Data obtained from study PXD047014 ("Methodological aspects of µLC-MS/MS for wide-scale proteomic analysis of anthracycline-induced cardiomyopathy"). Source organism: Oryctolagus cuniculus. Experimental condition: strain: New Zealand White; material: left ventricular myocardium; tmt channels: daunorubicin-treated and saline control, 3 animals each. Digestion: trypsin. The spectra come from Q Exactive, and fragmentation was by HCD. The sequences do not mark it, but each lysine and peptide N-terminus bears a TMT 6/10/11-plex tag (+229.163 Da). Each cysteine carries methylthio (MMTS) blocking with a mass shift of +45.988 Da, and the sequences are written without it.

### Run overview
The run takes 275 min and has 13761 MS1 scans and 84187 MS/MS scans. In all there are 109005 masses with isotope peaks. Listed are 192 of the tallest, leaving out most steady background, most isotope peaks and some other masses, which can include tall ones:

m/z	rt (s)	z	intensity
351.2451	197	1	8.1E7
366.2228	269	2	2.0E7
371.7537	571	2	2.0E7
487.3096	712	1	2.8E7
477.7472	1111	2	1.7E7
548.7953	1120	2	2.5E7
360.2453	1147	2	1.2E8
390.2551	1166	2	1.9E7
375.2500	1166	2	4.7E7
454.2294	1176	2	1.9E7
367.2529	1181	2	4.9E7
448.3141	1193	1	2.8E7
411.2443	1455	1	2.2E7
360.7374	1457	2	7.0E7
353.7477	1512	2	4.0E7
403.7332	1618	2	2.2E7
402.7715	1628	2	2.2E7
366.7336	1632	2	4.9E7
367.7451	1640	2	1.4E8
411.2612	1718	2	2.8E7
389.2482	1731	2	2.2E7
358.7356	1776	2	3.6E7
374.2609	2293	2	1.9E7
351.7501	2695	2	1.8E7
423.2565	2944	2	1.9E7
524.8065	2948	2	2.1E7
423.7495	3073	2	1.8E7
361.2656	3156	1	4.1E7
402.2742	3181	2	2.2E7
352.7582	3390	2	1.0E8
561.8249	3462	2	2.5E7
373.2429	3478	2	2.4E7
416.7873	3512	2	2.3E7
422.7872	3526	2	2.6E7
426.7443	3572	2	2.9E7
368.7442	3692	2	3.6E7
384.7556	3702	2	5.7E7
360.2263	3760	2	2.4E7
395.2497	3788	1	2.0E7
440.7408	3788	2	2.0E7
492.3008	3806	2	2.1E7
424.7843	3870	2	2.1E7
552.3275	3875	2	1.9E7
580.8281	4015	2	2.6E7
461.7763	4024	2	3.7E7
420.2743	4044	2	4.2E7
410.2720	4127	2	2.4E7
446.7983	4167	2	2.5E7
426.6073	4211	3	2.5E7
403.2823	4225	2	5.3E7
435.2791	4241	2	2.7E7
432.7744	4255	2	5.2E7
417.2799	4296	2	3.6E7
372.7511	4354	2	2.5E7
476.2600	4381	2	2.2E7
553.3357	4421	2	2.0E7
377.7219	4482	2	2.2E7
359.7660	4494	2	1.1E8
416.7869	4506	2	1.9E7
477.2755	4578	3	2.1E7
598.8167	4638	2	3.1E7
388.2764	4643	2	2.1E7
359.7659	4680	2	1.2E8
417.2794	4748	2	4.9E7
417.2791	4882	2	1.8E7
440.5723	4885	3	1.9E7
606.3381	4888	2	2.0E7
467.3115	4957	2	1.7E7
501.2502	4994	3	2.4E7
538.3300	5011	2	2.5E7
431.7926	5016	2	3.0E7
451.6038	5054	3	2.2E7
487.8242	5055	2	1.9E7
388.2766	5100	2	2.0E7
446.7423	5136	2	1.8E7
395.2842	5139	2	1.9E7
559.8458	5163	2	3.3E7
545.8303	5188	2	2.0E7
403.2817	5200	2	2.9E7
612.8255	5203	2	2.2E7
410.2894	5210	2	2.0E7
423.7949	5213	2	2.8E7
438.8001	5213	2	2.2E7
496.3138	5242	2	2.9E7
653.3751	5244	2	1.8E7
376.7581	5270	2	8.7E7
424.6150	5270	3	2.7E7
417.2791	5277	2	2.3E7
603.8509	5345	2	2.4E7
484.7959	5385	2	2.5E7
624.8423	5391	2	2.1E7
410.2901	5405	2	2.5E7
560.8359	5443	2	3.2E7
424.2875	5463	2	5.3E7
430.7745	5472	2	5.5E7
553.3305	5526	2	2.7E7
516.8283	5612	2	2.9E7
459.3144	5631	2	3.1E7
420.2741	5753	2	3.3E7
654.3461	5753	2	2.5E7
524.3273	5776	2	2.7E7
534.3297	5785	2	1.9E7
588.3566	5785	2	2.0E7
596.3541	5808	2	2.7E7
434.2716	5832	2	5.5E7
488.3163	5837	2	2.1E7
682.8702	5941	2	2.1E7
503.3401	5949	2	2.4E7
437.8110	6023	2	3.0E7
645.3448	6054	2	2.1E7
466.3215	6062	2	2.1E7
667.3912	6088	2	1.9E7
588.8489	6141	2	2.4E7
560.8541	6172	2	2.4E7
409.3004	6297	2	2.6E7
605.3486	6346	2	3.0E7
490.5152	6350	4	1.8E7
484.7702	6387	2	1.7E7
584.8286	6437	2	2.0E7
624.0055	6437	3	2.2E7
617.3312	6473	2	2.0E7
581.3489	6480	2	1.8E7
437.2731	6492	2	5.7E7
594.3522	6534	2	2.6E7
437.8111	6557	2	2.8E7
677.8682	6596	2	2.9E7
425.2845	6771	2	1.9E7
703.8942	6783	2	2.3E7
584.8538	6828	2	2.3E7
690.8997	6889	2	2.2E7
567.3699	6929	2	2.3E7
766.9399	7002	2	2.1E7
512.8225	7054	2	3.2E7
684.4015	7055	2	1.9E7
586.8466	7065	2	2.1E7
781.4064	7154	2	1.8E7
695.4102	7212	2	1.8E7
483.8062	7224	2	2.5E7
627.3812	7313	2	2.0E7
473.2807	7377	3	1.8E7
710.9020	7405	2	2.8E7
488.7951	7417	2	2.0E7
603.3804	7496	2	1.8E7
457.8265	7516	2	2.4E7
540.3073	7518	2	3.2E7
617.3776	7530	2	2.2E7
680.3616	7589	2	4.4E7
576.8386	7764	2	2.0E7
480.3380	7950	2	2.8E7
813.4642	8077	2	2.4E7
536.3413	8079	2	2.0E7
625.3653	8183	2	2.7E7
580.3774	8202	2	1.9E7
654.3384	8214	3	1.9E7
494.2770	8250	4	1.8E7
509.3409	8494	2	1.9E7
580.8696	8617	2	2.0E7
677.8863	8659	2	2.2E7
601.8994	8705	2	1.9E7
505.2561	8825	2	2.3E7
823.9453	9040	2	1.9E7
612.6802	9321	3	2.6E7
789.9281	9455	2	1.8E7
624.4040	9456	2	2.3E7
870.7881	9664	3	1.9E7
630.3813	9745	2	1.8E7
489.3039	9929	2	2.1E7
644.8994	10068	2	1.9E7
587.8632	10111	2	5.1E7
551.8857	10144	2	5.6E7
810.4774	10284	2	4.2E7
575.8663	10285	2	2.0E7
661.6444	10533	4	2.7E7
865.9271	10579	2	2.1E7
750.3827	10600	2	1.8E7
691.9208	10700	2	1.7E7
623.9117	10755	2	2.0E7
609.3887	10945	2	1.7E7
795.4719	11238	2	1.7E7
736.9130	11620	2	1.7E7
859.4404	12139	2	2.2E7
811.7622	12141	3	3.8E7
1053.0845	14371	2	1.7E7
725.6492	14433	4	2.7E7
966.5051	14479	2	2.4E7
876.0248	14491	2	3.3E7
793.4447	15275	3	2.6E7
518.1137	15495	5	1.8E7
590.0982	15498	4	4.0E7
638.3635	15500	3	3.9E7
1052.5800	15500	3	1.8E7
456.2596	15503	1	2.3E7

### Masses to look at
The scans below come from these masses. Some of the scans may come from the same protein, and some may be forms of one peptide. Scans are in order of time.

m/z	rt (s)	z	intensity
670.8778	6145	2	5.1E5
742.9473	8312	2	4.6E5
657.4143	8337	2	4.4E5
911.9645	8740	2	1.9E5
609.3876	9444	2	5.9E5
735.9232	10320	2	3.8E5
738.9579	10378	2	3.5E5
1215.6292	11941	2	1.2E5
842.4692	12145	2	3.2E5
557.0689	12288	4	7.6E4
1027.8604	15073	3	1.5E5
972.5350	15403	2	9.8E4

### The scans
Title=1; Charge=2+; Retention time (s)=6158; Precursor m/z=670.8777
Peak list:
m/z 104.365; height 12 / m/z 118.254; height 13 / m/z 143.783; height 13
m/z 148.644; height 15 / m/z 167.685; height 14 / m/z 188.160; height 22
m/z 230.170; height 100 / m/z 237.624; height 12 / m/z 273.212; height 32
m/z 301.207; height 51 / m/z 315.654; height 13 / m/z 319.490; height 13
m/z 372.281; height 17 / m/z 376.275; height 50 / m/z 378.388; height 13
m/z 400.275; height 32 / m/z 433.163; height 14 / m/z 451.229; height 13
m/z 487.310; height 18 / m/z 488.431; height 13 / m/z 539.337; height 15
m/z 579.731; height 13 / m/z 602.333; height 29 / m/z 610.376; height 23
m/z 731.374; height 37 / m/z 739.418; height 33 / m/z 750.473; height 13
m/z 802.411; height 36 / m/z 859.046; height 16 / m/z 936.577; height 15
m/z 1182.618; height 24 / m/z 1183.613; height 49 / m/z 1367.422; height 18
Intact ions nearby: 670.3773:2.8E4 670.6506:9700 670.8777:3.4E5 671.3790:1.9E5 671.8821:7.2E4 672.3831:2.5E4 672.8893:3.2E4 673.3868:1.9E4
ID: AVSDEAYK - confident, 99%
Peak annotations: 230.170 -> whole tag | 301.207 -> b1+ | 376.275 -> y1+ | 731.374 -> b5+ | 802.411 -> b6+ | 739.418 -> y4+ | 400.275 -> b2+ | 273.212 -> a1+ | 602.333 -> b4+ | 610.376 -> y3+ | 487.310 -> b3+ | 372.281 -> a2+ | 539.337 -> y2+

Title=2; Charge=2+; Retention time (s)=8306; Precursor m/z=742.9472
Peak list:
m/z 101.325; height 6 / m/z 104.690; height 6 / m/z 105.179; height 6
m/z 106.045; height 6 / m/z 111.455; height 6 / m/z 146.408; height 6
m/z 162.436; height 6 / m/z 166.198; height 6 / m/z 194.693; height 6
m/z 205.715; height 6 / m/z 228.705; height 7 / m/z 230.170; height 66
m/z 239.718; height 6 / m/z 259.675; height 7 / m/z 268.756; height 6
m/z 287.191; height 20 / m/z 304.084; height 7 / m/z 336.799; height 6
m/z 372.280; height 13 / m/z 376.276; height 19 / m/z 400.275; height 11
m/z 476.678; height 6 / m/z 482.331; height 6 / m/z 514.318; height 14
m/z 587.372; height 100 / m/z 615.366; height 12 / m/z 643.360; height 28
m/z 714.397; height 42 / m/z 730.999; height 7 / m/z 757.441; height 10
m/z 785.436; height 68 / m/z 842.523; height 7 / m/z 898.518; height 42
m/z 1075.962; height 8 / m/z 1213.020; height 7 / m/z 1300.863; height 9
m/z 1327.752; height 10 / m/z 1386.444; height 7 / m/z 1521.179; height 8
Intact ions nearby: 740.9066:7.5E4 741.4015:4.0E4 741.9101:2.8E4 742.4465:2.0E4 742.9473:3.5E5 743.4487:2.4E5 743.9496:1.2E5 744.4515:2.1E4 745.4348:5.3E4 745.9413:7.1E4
ID: GLNEAAIPNK - confident, 99%
Peak annotations: 587.372 -> y3+ | 785.436 -> b6+ | 230.170 -> whole tag | 714.397 -> b5+ | 898.518 -> b7+ | 643.360 -> b4+ | 287.191 -> b1+ | 376.276 -> y1+ | 514.318 -> b3+ | 372.280 -> a2+ | 615.366 -> a4+ | 400.275 -> b2+ | 757.441 -> a6+ | 842.523 -> y6+

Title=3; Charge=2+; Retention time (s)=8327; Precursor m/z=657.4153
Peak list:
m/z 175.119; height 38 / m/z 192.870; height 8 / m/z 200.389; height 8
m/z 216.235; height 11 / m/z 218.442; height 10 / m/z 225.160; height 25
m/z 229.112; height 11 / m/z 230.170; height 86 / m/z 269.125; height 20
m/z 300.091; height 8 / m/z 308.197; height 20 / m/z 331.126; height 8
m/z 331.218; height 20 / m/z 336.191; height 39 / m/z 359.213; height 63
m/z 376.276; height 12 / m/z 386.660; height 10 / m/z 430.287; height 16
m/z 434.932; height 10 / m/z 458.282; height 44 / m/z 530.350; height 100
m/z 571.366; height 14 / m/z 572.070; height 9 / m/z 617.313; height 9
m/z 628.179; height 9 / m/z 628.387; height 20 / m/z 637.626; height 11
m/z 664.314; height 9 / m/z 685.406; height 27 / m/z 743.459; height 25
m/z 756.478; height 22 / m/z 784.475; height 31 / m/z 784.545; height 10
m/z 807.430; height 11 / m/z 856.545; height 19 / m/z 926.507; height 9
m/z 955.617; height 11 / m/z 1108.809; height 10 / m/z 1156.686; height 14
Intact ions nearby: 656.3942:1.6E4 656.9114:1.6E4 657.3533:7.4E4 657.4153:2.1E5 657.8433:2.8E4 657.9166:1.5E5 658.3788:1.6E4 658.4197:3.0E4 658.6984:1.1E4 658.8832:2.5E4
ID: EVIGGVPGK - confident, 99%
Peak annotations: 530.350 -> y3+ | 230.170 -> whole tag | 359.213 -> b1+ | 458.282 -> b2+ | 784.475 -> b6+ | 685.406 -> b5+ | 743.459 -> y6+ | 756.478 -> a6+ | 628.387 -> b4+ | 331.218 -> a1+ | 856.545 -> y7+ | 430.287 -> a2+ | 571.366 -> b3+ | 376.276 -> y1+ | 955.617 -> y8+

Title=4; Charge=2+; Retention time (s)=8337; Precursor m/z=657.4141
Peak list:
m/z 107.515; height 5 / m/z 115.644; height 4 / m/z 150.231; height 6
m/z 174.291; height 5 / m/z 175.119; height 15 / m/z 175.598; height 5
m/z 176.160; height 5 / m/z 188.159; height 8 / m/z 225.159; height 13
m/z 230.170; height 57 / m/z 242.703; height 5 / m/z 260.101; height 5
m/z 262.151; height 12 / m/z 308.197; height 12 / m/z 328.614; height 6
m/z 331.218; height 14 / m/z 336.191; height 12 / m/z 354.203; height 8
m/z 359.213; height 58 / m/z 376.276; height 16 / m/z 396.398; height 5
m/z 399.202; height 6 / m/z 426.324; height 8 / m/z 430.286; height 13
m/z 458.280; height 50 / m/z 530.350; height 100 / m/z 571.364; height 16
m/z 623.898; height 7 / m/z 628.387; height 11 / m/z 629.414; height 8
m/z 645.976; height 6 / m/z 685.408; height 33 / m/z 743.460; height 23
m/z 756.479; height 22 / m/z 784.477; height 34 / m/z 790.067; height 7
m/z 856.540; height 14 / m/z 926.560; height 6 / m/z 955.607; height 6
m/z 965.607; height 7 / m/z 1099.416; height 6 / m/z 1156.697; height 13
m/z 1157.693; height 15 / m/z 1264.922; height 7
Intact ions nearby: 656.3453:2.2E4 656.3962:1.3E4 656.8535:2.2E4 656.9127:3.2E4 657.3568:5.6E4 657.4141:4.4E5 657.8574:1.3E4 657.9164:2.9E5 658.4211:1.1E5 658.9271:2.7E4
The same precursor as scan 3 and at about the same time. Shared peaks include scan 3's b4+, b5+, b6+, y1+, y3+, y6+, y7+ and y8+.
ID: EVIGGVPGK - confident, 99%
Peak annotations: 530.350 -> y3+ | 359.213 -> b1+ | 230.170 -> whole tag | 458.280 -> b2+ | 784.477 -> b6+ | 685.408 -> b5+ | 743.460 -> y6+ | 756.479 -> a6+ | 571.364 -> b3+ | 376.276 -> y1+ | 331.218 -> a1+ | 856.540 -> y7+ | 430.286 -> a2+ | 628.387 -> b4+ | 629.414 -> y4+ | 955.607 -> y8+

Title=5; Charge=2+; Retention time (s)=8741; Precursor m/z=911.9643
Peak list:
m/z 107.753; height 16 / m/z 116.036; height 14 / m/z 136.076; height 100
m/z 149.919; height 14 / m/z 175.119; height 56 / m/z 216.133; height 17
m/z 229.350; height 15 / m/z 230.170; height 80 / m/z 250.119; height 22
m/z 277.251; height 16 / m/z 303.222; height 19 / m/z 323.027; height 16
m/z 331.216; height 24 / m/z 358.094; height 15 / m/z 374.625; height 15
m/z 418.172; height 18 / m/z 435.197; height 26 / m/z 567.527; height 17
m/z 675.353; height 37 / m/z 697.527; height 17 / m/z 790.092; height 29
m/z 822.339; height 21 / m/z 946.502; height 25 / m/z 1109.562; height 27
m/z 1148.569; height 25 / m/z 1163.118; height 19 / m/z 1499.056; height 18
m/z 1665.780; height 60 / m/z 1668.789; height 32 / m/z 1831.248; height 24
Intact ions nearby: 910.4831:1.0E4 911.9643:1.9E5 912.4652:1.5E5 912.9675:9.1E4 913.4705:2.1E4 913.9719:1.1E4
ID: TGGTEITGYYVNYR - probable, 90%
Peak annotations: 136.076 -> immonium Y | 230.170 -> whole tag | 175.119 -> y1+ | 675.353 -> b5+ | 1109.562 -> b9+ | 435.197 -> y3-NH3+ | 946.502 -> b8+ | 1148.569 -> y9+ | 331.216 -> b1+ | 303.222 -> a1+

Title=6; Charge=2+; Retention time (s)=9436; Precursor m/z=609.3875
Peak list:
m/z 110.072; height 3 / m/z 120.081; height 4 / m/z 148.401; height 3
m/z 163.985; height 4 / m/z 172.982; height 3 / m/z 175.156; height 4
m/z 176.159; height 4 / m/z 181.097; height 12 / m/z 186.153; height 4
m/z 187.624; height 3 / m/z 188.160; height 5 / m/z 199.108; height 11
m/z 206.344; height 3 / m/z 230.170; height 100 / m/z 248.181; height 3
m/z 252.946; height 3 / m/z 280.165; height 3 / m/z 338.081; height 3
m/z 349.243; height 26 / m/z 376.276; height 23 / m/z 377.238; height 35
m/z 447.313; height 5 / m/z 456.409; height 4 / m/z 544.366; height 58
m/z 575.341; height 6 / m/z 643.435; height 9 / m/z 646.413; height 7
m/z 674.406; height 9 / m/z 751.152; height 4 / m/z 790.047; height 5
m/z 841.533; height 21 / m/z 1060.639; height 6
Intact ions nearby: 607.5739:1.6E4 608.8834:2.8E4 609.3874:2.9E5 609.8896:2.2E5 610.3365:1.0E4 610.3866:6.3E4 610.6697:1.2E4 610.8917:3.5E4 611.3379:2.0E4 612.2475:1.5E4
ID: FPTVPAK - confident, 99%
Peak annotations: 230.170 -> whole tag | 544.366 -> y3+ | 377.238 -> b1+ | 349.243 -> a1+ | 376.276 -> y1+ | 841.533 -> y6+ | 181.097 -> PT-H2O internal | 199.108 -> PT internal | 674.406 -> b4+ | 643.435 -> y4+ | 646.413 -> a4+ | 575.341 -> b3+ | 447.313 -> y2+ | 120.081 -> immonium F

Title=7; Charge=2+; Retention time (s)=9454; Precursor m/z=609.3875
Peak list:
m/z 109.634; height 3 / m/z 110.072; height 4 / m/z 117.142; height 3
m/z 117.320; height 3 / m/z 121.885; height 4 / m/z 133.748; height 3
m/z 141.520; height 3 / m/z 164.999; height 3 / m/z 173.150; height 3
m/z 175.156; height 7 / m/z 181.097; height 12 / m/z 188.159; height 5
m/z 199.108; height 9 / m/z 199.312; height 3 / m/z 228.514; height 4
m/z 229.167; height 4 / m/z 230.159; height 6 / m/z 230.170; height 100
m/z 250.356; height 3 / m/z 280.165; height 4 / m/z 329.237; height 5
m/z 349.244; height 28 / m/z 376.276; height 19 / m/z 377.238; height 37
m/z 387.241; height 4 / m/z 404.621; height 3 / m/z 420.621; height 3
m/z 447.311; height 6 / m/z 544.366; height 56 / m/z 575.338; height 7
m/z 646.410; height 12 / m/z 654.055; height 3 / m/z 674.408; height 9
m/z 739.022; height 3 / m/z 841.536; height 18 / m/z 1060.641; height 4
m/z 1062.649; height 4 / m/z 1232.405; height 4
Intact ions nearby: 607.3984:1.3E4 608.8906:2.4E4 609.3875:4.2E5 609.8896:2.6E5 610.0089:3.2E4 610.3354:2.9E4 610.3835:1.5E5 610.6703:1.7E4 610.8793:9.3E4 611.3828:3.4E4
The same precursor as scan 6 and at about the same time. Recurring here: scan 6's b1+, b3+, b4+, y1+, y2+, y3+ and y6+.
ID: FPTVPAK - probable, 95%
Peak annotations: 230.170 -> whole tag | 544.366 -> y3+ | 377.238 -> b1+ | 349.244 -> a1+ | 376.276 -> y1+ | 841.536 -> y6+ | 181.097 -> PT-H2O internal | 646.410 -> a4+ | 674.408 -> b4+ | 199.108 -> PT internal | 575.338 -> b3+ | 447.311 -> y2+

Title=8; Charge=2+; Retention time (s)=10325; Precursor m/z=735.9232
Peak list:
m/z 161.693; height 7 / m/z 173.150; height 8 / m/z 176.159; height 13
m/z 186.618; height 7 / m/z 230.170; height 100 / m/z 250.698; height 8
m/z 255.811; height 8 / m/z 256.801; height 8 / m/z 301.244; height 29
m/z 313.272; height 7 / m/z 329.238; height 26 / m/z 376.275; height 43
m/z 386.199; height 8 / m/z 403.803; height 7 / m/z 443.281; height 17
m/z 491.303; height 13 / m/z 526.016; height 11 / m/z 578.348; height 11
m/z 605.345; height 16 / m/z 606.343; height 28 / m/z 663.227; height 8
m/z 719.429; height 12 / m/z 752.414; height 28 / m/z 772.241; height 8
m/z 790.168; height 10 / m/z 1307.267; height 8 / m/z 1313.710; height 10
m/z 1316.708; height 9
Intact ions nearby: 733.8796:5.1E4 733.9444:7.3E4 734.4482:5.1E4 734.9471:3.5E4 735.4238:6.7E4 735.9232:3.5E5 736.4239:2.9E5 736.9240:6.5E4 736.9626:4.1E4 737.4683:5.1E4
ID: VNYIFNDK - confident, 99%
Peak annotations: 230.170 -> whole tag | 376.275 -> y1+ | 301.244 -> a1+ | 606.343 -> b3+ | 752.414 -> y4+ | 329.238 -> b1+ | 443.281 -> b2+ | 605.345 -> y3+ | 491.303 -> y2+ | 719.429 -> b4+ | 578.348 -> a3+

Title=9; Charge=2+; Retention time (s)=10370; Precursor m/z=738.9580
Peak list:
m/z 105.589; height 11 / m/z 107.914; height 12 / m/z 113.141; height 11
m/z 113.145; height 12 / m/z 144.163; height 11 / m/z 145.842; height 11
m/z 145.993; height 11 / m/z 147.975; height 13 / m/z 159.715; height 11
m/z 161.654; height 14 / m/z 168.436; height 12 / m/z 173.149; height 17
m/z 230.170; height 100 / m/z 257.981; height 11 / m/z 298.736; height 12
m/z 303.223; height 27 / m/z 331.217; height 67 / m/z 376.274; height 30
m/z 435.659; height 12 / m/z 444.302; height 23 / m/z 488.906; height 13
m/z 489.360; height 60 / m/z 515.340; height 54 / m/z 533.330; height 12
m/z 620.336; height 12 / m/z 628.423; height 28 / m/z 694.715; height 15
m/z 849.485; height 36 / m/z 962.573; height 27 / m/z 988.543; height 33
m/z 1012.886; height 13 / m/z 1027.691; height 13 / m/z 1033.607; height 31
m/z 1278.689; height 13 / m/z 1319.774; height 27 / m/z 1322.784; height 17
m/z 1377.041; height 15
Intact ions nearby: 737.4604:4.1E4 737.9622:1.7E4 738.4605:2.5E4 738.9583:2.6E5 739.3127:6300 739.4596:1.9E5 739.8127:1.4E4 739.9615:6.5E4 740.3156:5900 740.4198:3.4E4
ID: TIALSASDLK - confident, 99%
Peak annotations: 230.170 -> whole tag | 331.217 -> b1+ | 489.360 -> y2+ | 515.340 -> b3+ | 849.485 -> y6+ | 988.543 -> b8+ | 1033.607 -> y8+ | 376.274 -> y1+ | 628.423 -> b4+ | 303.223 -> a1+ | 962.573 -> y7+ | 444.302 -> b2+

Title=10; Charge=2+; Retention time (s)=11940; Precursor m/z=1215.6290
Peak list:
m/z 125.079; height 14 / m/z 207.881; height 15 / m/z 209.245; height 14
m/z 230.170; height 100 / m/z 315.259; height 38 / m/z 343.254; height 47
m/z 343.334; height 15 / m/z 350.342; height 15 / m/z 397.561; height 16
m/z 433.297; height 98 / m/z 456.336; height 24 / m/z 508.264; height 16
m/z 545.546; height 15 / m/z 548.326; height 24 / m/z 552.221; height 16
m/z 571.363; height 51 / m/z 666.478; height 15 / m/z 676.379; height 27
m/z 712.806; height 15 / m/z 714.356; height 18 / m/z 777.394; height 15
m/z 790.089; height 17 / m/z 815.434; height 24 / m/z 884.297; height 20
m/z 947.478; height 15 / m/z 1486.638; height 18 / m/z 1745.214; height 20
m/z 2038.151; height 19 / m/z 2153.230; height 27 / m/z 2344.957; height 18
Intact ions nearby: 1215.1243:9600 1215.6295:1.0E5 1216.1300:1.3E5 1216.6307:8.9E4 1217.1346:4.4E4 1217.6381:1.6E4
ID: LLDEDEGTYTFQIQDGK - probable, 90%
Peak annotations: 230.170 -> whole tag | 433.297 -> y2+ | 571.363 -> b3+ | 343.254 -> b1+ | 315.259 -> a1+ | 676.379 -> y4+ | 548.326 -> y3+ | 815.434 -> b5+ | 456.336 -> b2+

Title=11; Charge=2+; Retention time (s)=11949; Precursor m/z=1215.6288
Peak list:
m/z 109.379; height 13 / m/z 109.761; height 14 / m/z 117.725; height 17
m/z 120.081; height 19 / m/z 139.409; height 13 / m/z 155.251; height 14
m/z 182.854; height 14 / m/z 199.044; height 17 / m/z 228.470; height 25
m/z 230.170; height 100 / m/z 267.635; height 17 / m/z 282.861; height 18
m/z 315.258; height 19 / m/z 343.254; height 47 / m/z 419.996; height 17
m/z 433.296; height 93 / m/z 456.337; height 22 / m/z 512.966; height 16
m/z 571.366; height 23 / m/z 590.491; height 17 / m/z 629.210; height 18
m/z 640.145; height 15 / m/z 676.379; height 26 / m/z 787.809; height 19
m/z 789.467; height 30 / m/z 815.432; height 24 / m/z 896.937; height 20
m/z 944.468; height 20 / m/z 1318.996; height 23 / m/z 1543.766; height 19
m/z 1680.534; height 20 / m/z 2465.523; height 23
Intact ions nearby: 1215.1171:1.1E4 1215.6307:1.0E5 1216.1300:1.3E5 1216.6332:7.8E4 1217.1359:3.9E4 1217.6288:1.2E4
The same precursor as scan 10 and at about the same time. Shared peaks include that scan's b1+, b2+, b3+, b5+, y2+ and y4+.
ID: LLDEDEGTYTFQIQDGK - confident, 99%
Peak annotations: 230.170 -> whole tag | 433.296 -> y2+ | 343.254 -> b1+ | 789.467 -> y5+ | 676.379 -> y4+ | 815.432 -> b5+ | 571.366 -> b3+ | 456.337 -> b2+ | 944.468 -> b6+ | 315.258 -> a1+ | 120.081 -> immonium F

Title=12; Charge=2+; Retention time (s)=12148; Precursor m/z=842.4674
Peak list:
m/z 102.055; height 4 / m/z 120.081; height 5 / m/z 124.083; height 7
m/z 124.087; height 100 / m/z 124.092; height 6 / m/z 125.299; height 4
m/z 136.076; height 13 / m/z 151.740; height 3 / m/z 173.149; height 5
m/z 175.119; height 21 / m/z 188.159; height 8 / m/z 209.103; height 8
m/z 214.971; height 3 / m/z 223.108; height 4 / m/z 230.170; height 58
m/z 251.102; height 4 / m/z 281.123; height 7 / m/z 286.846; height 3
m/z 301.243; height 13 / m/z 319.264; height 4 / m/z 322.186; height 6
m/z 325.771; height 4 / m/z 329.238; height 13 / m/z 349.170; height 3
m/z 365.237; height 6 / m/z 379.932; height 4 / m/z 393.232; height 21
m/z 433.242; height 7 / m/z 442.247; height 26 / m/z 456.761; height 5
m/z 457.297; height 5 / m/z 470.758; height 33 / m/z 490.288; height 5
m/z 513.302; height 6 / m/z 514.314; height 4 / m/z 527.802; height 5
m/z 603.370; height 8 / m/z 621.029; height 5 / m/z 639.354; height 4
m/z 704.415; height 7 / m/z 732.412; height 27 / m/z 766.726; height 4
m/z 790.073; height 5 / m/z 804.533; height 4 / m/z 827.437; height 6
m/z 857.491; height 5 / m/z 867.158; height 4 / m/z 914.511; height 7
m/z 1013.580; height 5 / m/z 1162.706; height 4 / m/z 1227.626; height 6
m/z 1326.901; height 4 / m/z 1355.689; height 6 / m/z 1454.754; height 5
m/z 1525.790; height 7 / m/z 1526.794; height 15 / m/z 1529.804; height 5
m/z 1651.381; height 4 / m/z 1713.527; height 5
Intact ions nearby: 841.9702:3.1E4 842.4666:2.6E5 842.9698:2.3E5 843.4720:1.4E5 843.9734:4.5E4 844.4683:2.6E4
ID: VQGLTEGVSYVFR - confident, 99%
Peak annotations: 230.170 -> whole tag | 175.119 -> y1+ | 301.243 -> a1+ | 136.076 -> immonium Y | 329.238 -> b1+ | 914.511 -> b7+ | 1227.626 -> y11+ | 1355.689 -> y12+ | 322.186 -> y2+ | 827.437 -> y7+ | 857.491 -> b6+ | 120.081 -> immonium F | 457.297 -> b2+ | 1013.580 -> b8+ | 514.314 -> b3+ | 102.055 -> immonium E

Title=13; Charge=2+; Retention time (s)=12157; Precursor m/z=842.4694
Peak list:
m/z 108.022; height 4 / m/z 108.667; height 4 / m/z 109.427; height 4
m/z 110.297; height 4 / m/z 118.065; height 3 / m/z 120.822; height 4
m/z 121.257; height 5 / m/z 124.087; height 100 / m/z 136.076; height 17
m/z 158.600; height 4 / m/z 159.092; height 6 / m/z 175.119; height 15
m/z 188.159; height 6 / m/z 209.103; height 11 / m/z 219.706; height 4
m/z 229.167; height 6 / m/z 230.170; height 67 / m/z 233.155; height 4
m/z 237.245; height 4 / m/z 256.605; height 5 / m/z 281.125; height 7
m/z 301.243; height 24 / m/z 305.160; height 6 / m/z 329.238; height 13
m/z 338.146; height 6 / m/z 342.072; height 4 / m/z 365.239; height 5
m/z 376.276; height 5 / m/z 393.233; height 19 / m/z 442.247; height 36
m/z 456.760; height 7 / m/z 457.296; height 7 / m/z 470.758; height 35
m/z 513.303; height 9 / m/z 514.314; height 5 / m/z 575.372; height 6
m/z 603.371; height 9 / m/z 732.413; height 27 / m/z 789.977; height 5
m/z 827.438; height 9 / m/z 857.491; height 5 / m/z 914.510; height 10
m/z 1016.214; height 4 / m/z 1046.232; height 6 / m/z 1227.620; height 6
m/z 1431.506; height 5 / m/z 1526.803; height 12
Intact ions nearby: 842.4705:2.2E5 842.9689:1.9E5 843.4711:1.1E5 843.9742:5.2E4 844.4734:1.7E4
The same precursor as scan 12 and at about the same time. Recurring here: that scan's b1+, b2+, b3+, b6+, b7+, y1+ and y7+.
ID: VQGLTEGVSYVFR - confident, 99%
Peak annotations: 230.170 -> whole tag | 301.243 -> a1+ | 136.076 -> immonium Y | 175.119 -> y1+ | 329.238 -> b1+ | 914.510 -> b7+ | 827.438 -> y7+ | 457.296 -> b2+ | 305.160 -> y2-NH3+ | 857.491 -> b6+ | 514.314 -> b3+

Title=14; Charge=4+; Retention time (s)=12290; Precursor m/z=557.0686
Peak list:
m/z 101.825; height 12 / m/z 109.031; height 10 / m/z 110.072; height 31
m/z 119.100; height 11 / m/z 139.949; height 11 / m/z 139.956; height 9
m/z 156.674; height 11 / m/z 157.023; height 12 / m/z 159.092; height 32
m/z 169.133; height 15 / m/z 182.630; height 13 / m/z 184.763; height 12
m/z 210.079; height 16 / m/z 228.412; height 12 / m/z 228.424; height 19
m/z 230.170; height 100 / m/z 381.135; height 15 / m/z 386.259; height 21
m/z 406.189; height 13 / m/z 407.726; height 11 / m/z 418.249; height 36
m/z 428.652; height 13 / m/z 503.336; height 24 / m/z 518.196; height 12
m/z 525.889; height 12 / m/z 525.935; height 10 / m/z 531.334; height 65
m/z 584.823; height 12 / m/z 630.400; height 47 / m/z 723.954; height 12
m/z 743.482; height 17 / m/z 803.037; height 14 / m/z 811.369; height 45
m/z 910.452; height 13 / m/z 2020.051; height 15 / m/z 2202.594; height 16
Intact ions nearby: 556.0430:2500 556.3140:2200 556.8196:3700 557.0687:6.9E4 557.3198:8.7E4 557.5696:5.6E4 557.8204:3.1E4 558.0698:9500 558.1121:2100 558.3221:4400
ID: TSLVLQWKPPVHCGR - confident, 99%
Peak annotations: 230.170 -> whole tag | 531.334 -> b3+ | 630.400 -> b4+ | 811.369 -> y7+ | 418.249 -> b2+ | 159.092 -> immonium W | 110.072 -> immonium H | 503.336 -> a3+ | 743.482 -> b5+ | 381.135 -> y3+ | 406.189 -> y7++ | 518.196 -> y4+ | 584.823 -> y8++

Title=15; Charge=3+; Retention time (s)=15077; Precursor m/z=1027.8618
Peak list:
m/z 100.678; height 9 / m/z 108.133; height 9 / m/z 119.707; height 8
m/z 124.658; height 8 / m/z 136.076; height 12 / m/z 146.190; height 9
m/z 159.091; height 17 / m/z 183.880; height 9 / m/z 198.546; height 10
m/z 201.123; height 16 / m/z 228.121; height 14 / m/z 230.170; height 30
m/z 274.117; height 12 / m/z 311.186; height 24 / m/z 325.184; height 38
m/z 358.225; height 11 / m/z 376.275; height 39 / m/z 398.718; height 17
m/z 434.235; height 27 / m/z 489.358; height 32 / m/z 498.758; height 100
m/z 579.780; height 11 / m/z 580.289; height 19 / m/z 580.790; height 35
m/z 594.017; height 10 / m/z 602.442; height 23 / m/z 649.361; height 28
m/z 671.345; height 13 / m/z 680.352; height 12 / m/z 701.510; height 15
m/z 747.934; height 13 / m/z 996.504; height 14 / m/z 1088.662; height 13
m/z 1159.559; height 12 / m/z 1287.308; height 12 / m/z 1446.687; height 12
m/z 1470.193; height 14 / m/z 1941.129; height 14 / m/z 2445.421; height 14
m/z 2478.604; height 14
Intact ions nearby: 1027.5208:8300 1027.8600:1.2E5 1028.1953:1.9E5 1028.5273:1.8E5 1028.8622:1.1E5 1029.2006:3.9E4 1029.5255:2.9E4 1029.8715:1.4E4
ID: QGPHFAEYLSWEVTNECNVLLK - confident, 99%
Peak annotations: 498.758 -> b7++ | 376.275 -> y1+ | 325.184 -> b4++ | 489.358 -> y2+ | 230.170 -> whole tag | 649.361 -> b4+ | 434.235 -> b6++ | 602.442 -> y3+ | 580.289 -> b8++ | 159.091 -> immonium W | 398.718 -> b5++ | 201.123 -> LS internal | 701.510 -> y4+ | 996.504 -> b7+ | 671.345 -> b10-H2O++ | 136.076 -> immonium Y | 680.352 -> b10++ | 1159.559 -> b8+ | 274.117 -> SW internal | 358.225 -> b1+

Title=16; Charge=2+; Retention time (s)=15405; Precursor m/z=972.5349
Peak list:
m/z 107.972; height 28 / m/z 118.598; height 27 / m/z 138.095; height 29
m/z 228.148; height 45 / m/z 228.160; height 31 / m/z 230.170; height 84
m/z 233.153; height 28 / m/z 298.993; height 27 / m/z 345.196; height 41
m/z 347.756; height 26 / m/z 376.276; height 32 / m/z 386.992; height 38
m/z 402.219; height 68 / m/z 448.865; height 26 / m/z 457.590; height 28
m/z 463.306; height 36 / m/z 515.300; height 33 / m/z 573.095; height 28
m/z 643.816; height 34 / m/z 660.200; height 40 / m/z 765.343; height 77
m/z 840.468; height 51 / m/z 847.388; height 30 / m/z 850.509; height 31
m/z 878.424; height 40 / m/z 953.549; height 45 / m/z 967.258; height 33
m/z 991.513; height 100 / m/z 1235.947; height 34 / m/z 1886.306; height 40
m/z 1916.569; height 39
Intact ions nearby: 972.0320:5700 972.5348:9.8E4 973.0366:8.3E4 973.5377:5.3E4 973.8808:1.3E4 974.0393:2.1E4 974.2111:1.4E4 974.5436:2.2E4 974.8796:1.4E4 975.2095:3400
ID: DGICTLLITEFSK - confident, 99%
Peak annotations: 991.513 -> b7+ | 230.170 -> whole tag | 765.343 -> b5+ | 402.219 -> b2+ | 840.468 -> y5+ | 953.549 -> y6+ | 345.196 -> b1+ | 878.424 -> b6+ | 463.306 -> y2+ | 515.300 -> b3+ | 376.276 -> y1+

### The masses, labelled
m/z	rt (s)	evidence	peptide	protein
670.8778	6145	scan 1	AVSDEAYK	MYOM1
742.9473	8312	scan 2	GLNEAAIPNK	MYOM1
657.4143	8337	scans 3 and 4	EVIGGVPGK	MYOM1
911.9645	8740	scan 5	TGGTEITGYYVNYR	MYOM1
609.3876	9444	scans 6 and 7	FPTVPAK	MYOM1
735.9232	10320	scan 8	VNYIFNDK	MYOM1
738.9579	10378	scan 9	TIALSASDLK	MYOM1
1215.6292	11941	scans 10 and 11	LLDEDEGTYTFQIQDGK	MYOM1
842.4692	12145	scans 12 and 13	VQGLTEGVSYVFR	MYOM1
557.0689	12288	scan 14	TSLVLQWKPPVHCGR	MYOM1
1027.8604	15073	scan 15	QGPHFAEYLSWEVTNECNVLLK	MYOM1
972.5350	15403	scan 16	DGICTLLITEFSK	MYOM1

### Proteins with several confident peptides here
- Scans 1, 2, 3, 4, 5, 6, 7, 8, 9, 10, 11, 12, 13, 14, 15 and 16: 12 peptides of Myomesin-1 (MYOM1, A0A5F9D6W1). These scans cover residues 983-1005, 1013-1020, 1076-1090, 1112-1121, 1125-1137, 1264-1270, 1298-1305, 1331-1347, 1379-1400, 1431-1443 and 1481-1490 of its 1704 residues.